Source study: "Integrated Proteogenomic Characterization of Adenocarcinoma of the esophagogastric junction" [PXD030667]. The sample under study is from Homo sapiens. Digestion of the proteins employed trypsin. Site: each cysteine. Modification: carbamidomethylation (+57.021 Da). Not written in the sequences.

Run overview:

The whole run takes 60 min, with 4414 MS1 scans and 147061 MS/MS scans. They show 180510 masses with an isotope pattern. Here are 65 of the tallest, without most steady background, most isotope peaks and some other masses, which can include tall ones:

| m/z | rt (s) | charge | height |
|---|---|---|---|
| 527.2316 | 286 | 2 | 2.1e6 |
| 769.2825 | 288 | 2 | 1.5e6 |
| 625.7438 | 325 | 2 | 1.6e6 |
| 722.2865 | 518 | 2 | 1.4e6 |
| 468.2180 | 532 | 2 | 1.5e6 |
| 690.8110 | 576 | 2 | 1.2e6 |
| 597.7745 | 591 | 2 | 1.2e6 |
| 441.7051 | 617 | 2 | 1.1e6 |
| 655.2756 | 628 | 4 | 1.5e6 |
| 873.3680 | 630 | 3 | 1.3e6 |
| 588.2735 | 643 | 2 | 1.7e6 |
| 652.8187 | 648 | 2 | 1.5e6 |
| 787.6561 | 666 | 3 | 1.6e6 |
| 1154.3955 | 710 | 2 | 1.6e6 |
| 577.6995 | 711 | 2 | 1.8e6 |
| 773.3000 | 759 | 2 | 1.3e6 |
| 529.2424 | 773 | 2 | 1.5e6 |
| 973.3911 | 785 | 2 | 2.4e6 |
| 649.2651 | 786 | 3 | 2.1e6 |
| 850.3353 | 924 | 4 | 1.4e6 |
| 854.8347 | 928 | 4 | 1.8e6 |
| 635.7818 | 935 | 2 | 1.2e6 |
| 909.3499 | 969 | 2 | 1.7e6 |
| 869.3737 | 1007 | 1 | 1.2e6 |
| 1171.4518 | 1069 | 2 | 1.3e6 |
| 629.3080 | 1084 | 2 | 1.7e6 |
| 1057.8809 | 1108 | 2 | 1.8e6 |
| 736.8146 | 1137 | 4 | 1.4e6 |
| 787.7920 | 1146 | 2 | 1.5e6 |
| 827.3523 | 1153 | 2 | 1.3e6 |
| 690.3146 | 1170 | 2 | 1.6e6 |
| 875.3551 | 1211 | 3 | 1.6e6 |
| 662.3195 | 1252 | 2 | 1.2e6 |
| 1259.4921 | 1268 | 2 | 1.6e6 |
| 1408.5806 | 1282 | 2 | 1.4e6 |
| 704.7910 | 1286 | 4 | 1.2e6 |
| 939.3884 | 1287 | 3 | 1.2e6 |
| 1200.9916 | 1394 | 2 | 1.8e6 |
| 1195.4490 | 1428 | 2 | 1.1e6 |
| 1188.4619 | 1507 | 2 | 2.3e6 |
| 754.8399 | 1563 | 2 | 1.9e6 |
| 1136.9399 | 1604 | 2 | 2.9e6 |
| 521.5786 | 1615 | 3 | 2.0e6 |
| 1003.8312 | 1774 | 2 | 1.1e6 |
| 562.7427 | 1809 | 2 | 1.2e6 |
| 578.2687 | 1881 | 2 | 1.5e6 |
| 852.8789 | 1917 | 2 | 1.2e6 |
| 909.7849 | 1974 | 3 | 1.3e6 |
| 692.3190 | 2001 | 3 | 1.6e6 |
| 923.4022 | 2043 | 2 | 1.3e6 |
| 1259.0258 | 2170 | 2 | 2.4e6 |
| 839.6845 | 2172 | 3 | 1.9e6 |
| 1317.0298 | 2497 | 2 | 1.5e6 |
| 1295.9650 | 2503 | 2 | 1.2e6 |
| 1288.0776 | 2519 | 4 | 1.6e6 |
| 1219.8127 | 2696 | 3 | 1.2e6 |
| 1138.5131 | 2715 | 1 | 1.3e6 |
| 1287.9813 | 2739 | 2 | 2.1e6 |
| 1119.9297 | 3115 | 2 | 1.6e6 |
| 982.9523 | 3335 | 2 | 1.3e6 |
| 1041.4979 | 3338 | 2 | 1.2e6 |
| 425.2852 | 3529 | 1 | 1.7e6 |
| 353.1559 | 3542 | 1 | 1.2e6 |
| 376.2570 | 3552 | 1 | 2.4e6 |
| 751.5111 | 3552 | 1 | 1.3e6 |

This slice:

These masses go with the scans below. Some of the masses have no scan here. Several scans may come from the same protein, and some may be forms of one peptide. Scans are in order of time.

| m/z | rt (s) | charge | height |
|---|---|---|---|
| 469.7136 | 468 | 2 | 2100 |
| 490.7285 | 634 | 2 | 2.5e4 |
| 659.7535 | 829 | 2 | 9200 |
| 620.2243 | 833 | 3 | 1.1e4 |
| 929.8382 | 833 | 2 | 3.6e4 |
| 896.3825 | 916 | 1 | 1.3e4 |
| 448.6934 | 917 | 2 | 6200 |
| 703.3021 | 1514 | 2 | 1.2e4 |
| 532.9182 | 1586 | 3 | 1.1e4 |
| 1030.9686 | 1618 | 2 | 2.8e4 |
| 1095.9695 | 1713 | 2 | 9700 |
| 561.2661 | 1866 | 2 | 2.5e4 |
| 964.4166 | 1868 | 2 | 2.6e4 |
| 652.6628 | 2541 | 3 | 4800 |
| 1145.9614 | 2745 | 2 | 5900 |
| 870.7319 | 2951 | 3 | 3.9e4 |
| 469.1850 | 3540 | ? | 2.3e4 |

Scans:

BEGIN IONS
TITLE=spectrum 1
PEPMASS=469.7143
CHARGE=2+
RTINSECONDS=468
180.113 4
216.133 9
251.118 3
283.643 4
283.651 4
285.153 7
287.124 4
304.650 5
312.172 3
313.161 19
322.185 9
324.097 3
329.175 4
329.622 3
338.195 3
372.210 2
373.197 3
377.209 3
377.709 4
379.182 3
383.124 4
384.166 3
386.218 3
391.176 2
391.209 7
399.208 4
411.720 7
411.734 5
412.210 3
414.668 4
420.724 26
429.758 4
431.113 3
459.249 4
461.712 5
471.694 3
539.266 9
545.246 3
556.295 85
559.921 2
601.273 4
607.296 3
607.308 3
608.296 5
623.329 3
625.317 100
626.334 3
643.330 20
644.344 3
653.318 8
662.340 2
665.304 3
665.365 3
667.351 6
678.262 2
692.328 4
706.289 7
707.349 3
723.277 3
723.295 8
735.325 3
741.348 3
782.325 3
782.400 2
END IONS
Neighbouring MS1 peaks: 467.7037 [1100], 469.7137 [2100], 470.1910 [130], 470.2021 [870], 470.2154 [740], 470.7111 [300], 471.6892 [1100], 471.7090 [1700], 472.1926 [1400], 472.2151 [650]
Rank 1: SKS(ph)PHFR
Probability: 99%
Alternatives: n/a
Source protein: Probable RNA-binding protein 23 (RBM23, Q86U06)
Peaks accounted for: y2 (322.19) | y4 (556.30) | y5 (723.30) | b2 (216.13) | y4-NH3 (539.27) | y5-H3PO4 (625.32) | y5-H3PO4²⁺ (313.16) | y6-H3PO4²⁺ (377.21) | b3-H3PO4 (285.15) | precursor-H3PO4²⁺ (420.72)

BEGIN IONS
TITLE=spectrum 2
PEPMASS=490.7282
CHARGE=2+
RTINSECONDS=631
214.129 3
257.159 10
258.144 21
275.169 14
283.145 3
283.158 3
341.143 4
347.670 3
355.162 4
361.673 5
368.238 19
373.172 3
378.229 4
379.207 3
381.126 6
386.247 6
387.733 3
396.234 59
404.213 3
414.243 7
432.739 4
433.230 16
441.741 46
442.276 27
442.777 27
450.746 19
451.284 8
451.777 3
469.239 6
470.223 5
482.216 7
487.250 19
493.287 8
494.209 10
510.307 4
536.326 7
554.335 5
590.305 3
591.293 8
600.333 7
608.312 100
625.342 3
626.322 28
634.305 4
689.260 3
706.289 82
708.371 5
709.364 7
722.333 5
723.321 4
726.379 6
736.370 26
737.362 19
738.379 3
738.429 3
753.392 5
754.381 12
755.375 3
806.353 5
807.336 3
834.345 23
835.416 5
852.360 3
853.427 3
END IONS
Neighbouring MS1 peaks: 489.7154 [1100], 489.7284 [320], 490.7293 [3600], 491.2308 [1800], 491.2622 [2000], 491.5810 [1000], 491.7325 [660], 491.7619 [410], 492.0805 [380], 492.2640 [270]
Rank 1: RGS(ph)LPDQK
Probability: 99%
Alternatives: n/a
Source protein: F-box only protein 42 (FBXO42, Q6P3S6)
Peaks accounted for: y2 (275.17) | y4 (487.25) | y5 (600.33) | b2 (214.13) | b3 (381.13) | b4 (494.21) | b6 (706.29) | b7 (834.35) | y2-H2O (257.16) | y2-NH3 (258.14) | y3-NH3 (373.17) | y4-H2O (469.24) | y4-NH3 (470.22) | y7-H3PO4 (726.38) | b4-H3PO4 (396.23) | b5-H3PO4 (493.29) | b6-H3PO4 (608.31) | b6-NH3 (689.26) | b7-H3PO4 (736.37) | a7 (806.35) | precursor-H3PO4²⁺ (441.74) | precursor-NH3²⁺ (482.22) | internal PDQ (341.14)

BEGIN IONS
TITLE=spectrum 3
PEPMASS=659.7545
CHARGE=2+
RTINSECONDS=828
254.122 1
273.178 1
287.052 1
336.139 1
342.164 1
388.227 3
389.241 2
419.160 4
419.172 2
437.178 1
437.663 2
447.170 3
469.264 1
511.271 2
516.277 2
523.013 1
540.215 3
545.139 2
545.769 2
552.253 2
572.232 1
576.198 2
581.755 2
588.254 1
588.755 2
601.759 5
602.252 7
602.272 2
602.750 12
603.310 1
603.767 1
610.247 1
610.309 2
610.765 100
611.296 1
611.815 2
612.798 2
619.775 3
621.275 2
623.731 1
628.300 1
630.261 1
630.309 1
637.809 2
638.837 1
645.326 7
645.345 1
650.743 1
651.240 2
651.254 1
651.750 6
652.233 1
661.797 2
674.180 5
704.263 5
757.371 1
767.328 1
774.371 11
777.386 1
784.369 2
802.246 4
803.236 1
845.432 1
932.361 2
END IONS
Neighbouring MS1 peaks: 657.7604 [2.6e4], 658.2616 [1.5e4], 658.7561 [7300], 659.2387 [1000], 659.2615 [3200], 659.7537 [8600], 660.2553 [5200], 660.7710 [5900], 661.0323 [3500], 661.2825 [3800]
Rank 1: (pyro)-QES(ph)HEQEVNR
Probability: 99%
Alternatives: n/a
Source protein: Apolipoprotein B receptor (APOBR, Q0VD83)
Peaks accounted for: y3 (388.23) | y5 (645.33) | y6 (774.37) | b4 (545.14) | b5 (674.18) | b6 (802.25) | y5-NH3 (628.30) | b4-H3PO4 (447.17) | b5-H3PO4 (576.20) | b6-H3PO4 (704.26) | b8-H3PO4 (932.36) | precursor-H3PO4²⁺ (610.77) | precursor-H2O²⁺ (650.74) | precursor-NH3²⁺ (651.24)

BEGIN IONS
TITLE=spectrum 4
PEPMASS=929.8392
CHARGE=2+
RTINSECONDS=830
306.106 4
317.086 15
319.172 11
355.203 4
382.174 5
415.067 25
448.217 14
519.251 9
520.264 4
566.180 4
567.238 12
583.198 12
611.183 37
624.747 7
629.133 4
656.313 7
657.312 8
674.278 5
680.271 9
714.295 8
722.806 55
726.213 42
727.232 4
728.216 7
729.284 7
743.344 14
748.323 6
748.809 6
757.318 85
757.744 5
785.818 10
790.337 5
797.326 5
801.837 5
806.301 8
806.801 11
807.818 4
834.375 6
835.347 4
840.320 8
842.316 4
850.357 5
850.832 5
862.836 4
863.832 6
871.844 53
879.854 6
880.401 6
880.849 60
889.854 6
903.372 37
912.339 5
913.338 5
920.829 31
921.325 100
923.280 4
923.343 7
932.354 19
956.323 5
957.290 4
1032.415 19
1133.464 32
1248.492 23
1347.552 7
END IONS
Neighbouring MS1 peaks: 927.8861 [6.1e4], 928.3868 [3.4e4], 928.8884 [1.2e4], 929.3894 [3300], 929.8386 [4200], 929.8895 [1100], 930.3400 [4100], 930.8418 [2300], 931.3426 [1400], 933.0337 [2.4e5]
Rank 1: CSS(ph)PVDTECSHAEGSR
Probability: 98%
Alternatives: n/a
Source protein: Serine/threonine-protein phosphatase 6 regulatory subunit 2 (PPP6R2, O75170)
Peaks accounted for: y3 (319.17) | y4 (448.22) | y5 (519.25) | y6 (656.31) | y7 (743.34) | y8 (903.37) | y9 (1032.42) | y10 (1133.46) | y10²⁺ (567.24) | y11 (1248.49) | y11²⁺ (624.75) | y12 (1347.55) | y12²⁺ (674.28) | y13²⁺ (722.81) | y14²⁺ (806.30) | b3 (415.07) | b5 (611.18) | b6 (726.21) | y13-NH3²⁺ (714.30) | y14-H3PO4²⁺ (757.32) | b3-H3PO4 (317.09) | b7-H3PO4 (729.28) | precursor-H3PO4²⁺ (880.85) | precursor-H2O²⁺ (920.83) | precursor-NH3²⁺ (921.33) | y14²⁺ M+1 (806.80)

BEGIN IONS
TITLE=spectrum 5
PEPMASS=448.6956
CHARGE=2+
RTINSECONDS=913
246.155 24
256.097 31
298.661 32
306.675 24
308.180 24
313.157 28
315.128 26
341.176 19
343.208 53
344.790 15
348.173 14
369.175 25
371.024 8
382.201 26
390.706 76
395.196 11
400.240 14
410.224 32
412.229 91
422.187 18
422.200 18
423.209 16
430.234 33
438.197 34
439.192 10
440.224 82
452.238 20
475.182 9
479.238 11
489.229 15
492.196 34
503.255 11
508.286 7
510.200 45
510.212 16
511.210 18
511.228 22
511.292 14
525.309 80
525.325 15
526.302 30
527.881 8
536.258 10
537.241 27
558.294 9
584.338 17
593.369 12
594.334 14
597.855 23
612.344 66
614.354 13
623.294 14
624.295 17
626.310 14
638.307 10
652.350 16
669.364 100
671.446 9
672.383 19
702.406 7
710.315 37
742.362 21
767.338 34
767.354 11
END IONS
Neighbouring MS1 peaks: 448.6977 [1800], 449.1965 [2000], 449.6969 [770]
Rank 1: EGSLS(ph)PAR
Probability: 99%
Alternatives: n/a
Source protein: F-box only protein 42 (FBXO42, Q6P3S6)
Peaks accounted for: y2 (246.16) | y3 (343.21) | y4 (510.21) | y5 (623.29) | y6 (710.32) | y7 (767.34) | y4-H3PO4 (412.23) | y4-H2O (492.20) | y5-H3PO4 (525.31) | y6-H3PO4 (612.34) | y6-H3PO4²⁺ (306.68) | y7-H3PO4 (669.36) | b3-H2O (256.10) | b4-H2O (369.18) | b7-H3PO4 (624.30)

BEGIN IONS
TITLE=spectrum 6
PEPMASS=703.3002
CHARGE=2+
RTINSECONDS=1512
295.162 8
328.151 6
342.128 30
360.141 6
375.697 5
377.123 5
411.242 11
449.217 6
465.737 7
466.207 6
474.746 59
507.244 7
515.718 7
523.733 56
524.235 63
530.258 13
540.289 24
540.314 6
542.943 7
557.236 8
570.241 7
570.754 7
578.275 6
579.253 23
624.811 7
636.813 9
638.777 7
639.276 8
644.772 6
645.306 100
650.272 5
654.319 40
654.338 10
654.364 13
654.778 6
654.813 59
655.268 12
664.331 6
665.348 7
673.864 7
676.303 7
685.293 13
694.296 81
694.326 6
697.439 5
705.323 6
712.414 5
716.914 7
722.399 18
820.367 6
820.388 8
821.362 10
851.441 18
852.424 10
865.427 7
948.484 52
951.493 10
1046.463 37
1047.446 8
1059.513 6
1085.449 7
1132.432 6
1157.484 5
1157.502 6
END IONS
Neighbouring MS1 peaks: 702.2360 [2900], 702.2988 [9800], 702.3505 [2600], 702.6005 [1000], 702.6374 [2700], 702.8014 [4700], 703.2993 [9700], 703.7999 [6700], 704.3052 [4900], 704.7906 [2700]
Rank 1: ETEPES(ph)LEHVR
Probability: 99%
Alternatives: n/a
Source protein: Apolipoprotein B receptor (APOBR, Q0VD83)
Peaks accounted for: y3 (411.24) | y4 (540.29) | y6 (820.37) | y8 (1046.46) | y8²⁺ (523.73) | y10²⁺ (638.78) | b3 (360.14) | b9 (1132.43) | y6-H3PO4 (722.40) | y7-H3PO4 (851.44) | y7-H2O²⁺ (466.21) | y8-H3PO4 (948.48) | y8-H3PO4²⁺ (474.75) | y9-H2O (1157.50) | y9-H2O²⁺ (579.25) | b3-H2O (342.13) | b6-H3PO4 (655.27) | precursor-H3PO4²⁺ (654.32) | precursor-H2O²⁺ (694.30) | internal TEP (328.15) | y8²⁺ M+1 (524.24) | y10²⁺ M+1 (639.28)

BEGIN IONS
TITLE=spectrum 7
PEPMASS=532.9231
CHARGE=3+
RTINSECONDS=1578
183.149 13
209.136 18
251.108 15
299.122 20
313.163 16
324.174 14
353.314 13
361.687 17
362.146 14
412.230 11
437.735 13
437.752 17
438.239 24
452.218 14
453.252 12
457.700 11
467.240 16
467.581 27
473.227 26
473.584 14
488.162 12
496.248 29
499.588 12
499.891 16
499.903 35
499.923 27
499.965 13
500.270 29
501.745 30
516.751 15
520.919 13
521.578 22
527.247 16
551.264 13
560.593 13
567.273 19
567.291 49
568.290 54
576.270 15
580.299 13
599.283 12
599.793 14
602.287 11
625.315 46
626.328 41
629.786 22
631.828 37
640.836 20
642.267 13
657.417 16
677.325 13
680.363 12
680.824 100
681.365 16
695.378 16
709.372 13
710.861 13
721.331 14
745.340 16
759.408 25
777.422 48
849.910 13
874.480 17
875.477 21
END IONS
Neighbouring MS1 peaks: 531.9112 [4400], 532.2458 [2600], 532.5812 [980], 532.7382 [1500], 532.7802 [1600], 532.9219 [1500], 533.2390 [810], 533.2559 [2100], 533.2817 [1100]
Rank 1: VHYRS(ph)PPLATGYR
Probability: 99%
Alternatives: n/a
Source protein: Probable RNA-binding protein 23 (RBM23, Q86U06)
Peaks accounted for: y4 (496.25) | y5 (567.29) | y6 (680.36) | y7 (777.42) | y8 (874.48) | y8²⁺ (437.74) | y10²⁺ (599.28) | y11²⁺ (680.82) | y12³⁺ (499.90) | b5²⁺ (362.15) | b9²⁺ (551.26) | y7-H2O (759.41) | y11-H3PO4²⁺ (631.83) | b5-H3PO4 (625.32) | b5-H3PO4²⁺ (313.16) | b6-H3PO4²⁺ (361.69) | a2 (209.14) | precursor-H3PO4³⁺ (500.27) | precursor-NH3³⁺ (527.25)

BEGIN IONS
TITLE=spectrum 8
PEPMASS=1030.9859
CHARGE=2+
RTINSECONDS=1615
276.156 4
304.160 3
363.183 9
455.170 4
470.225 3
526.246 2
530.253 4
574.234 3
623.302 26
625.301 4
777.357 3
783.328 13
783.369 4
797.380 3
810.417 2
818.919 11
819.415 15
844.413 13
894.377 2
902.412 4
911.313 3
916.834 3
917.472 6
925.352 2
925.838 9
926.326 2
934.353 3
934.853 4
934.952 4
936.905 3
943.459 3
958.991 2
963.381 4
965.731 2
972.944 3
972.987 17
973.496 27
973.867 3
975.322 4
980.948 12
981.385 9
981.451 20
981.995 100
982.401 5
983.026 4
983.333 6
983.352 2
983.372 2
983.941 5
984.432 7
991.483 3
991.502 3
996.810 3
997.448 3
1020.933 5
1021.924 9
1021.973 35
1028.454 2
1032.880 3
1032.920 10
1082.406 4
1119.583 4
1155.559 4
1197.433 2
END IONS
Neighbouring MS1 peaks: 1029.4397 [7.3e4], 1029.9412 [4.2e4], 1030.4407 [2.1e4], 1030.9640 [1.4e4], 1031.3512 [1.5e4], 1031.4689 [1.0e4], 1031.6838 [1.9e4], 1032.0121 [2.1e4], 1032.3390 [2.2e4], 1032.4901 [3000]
Rank 1: EKS(ph)PVREPVDNLSPEER
Probability: 99%
Alternatives: n/a
Source protein: Probable RNA-binding protein 23 (RBM23, Q86U06)
Peaks accounted for: y2 (304.16) | y4 (530.25) | y7 (844.41) | y10 (1155.56) | y14²⁺ (818.92) | y15²⁺ (902.41) | b6 (777.36) | y16-H3PO4²⁺ (917.47) | b10-H3PO4 (1119.58) | precursor-H3PO4²⁺ (982.00) | precursor-H2O²⁺ (1021.97) | y14²⁺ M+1 (819.42)

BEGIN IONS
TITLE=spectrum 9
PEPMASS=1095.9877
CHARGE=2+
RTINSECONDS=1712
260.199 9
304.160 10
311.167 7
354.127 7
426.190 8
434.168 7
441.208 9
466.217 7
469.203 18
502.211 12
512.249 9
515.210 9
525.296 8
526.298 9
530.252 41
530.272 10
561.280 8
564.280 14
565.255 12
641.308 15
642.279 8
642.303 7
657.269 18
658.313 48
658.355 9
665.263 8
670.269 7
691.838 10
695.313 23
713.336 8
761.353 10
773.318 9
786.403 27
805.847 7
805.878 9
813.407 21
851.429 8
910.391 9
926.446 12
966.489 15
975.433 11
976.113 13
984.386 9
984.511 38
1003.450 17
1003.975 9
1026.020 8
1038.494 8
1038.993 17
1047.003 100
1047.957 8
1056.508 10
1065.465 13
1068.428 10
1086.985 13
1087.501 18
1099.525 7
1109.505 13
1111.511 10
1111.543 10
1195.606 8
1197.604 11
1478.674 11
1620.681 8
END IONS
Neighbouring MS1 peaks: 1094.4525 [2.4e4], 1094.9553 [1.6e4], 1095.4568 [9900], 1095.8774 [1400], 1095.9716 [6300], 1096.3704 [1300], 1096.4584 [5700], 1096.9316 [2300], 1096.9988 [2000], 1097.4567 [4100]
Rank 1: GQGPELMGGAQT(ph)PTKQPEER
Probability: 90%
Alternatives: n/a
Source protein: Apolipoprotein B receptor (APOBR, Q0VD83)
Peaks accounted for: y2 (304.16) | y4 (530.25) | y5 (658.31) | y6 (786.40) | y8 (984.51) | y13 (1478.67) | y18²⁺ (1003.45) | b5 (469.20) | b7 (713.34) | y4-H2O (512.25) | y8-H2O (966.49) | y10-H3PO4 (1195.61) | b6-H2O (564.28) | b6-NH3 (565.26) | b7-H2O (695.31) | b12-H3PO4 (1109.51) | a5 (441.21) | precursor-H3PO4²⁺ (1047.00) | precursor-H2O²⁺ (1086.99) | precursor-NH3²⁺ (1087.50)

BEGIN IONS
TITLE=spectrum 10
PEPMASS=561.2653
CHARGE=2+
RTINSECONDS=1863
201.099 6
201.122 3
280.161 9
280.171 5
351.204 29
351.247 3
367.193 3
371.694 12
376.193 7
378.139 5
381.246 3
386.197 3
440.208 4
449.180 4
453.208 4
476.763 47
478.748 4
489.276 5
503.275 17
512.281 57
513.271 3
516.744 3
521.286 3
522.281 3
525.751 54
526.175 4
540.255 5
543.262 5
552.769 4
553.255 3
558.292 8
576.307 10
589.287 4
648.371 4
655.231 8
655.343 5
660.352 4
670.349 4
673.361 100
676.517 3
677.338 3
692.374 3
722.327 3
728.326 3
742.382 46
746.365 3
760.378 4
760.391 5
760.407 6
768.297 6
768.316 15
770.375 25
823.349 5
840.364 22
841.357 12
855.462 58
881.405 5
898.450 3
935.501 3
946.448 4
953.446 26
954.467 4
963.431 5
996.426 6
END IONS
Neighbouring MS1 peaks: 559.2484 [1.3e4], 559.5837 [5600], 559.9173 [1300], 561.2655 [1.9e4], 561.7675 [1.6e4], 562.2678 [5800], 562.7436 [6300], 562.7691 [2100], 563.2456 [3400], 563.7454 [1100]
Rank 1: APLS(ph)PSLNSR
Probability: 99%
Alternatives: n/a
Source protein: F-box only protein 42 (FBXO42, Q6P3S6)
Peaks accounted for: y3 (376.19) | y4 (489.28) | y5 (576.31) | y6 (673.36) | y7 (840.36) | y8 (953.45) | y9²⁺ (525.75) | b4 (449.18) | y5-H2O (558.29) | y6-H2O (655.34) | y7-H3PO4 (742.38) | y7-H3PO4²⁺ (371.69) | y8-H3PO4 (855.46) | y9-H3PO4²⁺ (476.76) | y9-H2O²⁺ (516.74) | b4-H3PO4 (351.20) | b7-H3PO4 (648.37) | precursor-H3PO4²⁺ (512.28) | internal SL (201.12) | internal PLS(ph) (378.14)

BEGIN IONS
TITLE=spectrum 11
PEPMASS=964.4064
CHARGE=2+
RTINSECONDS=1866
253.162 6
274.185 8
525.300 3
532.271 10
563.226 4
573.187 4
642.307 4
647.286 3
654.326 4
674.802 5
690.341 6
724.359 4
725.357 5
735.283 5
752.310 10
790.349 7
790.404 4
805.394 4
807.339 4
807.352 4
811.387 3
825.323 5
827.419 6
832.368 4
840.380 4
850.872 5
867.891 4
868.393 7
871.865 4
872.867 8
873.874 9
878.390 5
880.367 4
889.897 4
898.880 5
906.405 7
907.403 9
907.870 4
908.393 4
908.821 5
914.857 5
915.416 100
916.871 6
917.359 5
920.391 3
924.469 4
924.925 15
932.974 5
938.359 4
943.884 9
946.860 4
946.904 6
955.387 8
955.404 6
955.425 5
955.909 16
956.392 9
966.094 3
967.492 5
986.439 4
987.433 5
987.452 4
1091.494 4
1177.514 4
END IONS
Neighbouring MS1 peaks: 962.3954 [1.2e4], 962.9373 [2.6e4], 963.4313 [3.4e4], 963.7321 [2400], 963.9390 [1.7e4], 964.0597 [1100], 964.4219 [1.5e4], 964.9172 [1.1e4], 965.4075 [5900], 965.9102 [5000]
Rank 1: LRS(ph)WEQEEEEEEVR
Probability: 99%
Alternatives: n/a
Source protein: Apolipoprotein B receptor (APOBR, Q0VD83)
Peaks accounted for: y2 (274.19) | y4 (532.27) | y6 (790.35) | y13²⁺ (907.87) | b5 (752.31) | b6 (880.37) | b2-NH3 (253.16) | b4-H3PO4 (525.30) | b5-H3PO4 (654.33) | b5-NH3 (735.28) | precursor-H3PO4²⁺ (915.42) | precursor-H2O²⁺ (955.40) | precursor-NH3²⁺ (955.91)

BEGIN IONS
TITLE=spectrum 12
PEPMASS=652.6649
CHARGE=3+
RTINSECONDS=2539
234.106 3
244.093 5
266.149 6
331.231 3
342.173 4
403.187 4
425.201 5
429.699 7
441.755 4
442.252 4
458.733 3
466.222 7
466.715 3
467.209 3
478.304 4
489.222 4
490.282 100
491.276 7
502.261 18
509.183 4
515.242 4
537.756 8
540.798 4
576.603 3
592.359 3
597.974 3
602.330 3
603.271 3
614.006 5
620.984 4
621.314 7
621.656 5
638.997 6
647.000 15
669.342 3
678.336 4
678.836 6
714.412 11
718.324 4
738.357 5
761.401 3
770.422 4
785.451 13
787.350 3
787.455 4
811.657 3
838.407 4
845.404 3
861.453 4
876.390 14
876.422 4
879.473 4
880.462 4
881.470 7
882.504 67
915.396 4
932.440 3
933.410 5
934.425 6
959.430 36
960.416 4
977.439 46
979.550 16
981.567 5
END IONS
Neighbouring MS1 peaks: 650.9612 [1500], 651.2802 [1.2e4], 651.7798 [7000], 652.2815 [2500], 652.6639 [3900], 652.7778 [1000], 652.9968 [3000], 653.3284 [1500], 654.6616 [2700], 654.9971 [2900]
Rank 1: SRPS(ph)PISATPPALVPETR
Probability: 90%
Alternatives: S(ph)RPSPISATPPALVPETR (10%)
These differ only in where the modification sits.
Source protein: F-box only protein 42 (FBXO42, Q6P3S6)
Peaks accounted for under the best match: y4 (502.26) | y6 (714.41) | y7 (785.45) | y8 (882.50) | y8²⁺ (441.76) | y9 (979.55) | y9²⁺ (490.28) | y10²⁺ (540.80) | b6 (718.32) | b7²⁺ (403.19) | b8 (876.39) | b9 (977.44) | b9²⁺ (489.22) | b10²⁺ (537.76) | b13²⁺ (678.34) | b7-H2O (787.35) | b8-H2O²⁺ (429.70) | b9-H3PO4 (879.47) | b9-H2O (959.43) | b9-NH3 (960.42) | b13-H2O²⁺ (669.34) | precursor-NH3³⁺ (647.00) | internal PPA (266.15) | internal PPALV (478.30) | y8²⁺ M+1 (442.25) | b13²⁺ M+1 (678.84)

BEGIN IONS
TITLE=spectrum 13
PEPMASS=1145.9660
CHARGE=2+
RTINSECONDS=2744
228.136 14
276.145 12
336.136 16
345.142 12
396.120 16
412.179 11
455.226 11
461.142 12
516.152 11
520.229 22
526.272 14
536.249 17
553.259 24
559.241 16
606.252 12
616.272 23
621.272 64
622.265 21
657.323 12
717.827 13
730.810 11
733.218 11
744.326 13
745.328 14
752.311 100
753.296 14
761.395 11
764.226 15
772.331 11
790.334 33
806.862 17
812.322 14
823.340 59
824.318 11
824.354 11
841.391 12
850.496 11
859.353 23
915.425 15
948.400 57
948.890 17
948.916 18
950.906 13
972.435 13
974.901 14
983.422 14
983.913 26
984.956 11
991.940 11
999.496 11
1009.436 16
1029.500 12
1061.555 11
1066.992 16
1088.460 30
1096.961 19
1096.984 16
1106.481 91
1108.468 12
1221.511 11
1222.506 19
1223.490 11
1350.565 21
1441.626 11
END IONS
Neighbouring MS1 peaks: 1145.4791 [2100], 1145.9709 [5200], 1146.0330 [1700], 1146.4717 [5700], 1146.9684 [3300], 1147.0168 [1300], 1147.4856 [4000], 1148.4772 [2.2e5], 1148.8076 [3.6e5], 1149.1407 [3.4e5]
Rank 1: VES(ph)PGTYQQDPWAMTDEEK
Probability: 95%
Alternatives: n/a
Source protein: AH receptor-interacting protein (AIP, O00170)
Peaks accounted for: y4 (520.23) | y5 (621.27) | y6 (752.31) | y7 (823.34) | y8 (1009.44) | y9 (1106.48) | y10 (1221.51) | y16²⁺ (948.40) | b3 (396.12) | y9-H2O (1088.46) | y12-NH3²⁺ (730.81) | y13-NH3²⁺ (812.32) | b6-H3PO4 (553.26) | b9-H3PO4 (972.44) | b13-H3PO4 (1441.63) | precursor-H3PO4²⁺ (1096.98)

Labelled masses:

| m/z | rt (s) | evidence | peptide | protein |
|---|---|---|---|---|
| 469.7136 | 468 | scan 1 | SKS(ph)PHFR | RBM23 |
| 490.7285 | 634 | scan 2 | RGS(ph)LPDQK | FBXO42 |
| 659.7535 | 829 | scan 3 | (pyro)-QES(ph)HEQEVNR | APOBR |
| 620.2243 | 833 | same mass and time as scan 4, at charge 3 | CSS(ph)PVDTECSHAEGSR | PPP6R2 |
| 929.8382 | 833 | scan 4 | CSS(ph)PVDTECSHAEGSR | PPP6R2 |
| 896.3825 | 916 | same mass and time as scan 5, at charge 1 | EGSLS(ph)PAR | FBXO42 |
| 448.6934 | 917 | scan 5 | EGSLS(ph)PAR | FBXO42 |
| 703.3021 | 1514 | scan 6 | ETEPES(ph)LEHVR | APOBR |
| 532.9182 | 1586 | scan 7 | VHYRS(ph)PPLATGYR | RBM23 |
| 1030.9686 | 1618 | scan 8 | EKS(ph)PVREPVDNLSPEER | RBM23 |
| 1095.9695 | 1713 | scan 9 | GQGPELMGGAQT(ph)PTKQPEER | APOBR |
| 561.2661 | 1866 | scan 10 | APLS(ph)PSLNSR | FBXO42 |
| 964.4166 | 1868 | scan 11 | LRS(ph)WEQEEEEEEVR | APOBR |
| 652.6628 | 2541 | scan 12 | SRPS(ph)PISATPPALVPETR (site uncertain) | FBXO42 |
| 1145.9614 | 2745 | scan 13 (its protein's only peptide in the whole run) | VES(ph)PGTYQQDPWAMTDEEK | AIP (rests on one peptide) |
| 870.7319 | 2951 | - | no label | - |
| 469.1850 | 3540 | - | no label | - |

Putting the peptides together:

- Scans 1, 7 and 8: 3 peptides of Probable RNA-binding protein 23 (RBM23, Q86U06). These scans cover residues 124-136 and 140-163 of its 439 residues.
- Scans 2, 5, 10 and 12: 4 peptides of F-box only protein 42 (FBXO42, Q6P3S6). These scans cover residues 362-387, 425-432 and 486-493 of its 717 residues.
- Scans 3, 6, 9 and 11: 4 peptides of Apolipoprotein B receptor (APOBR, Q0VD83). These scans cover residues 160-169, 173-186, 561-580 and 934-944 of its 1097 residues.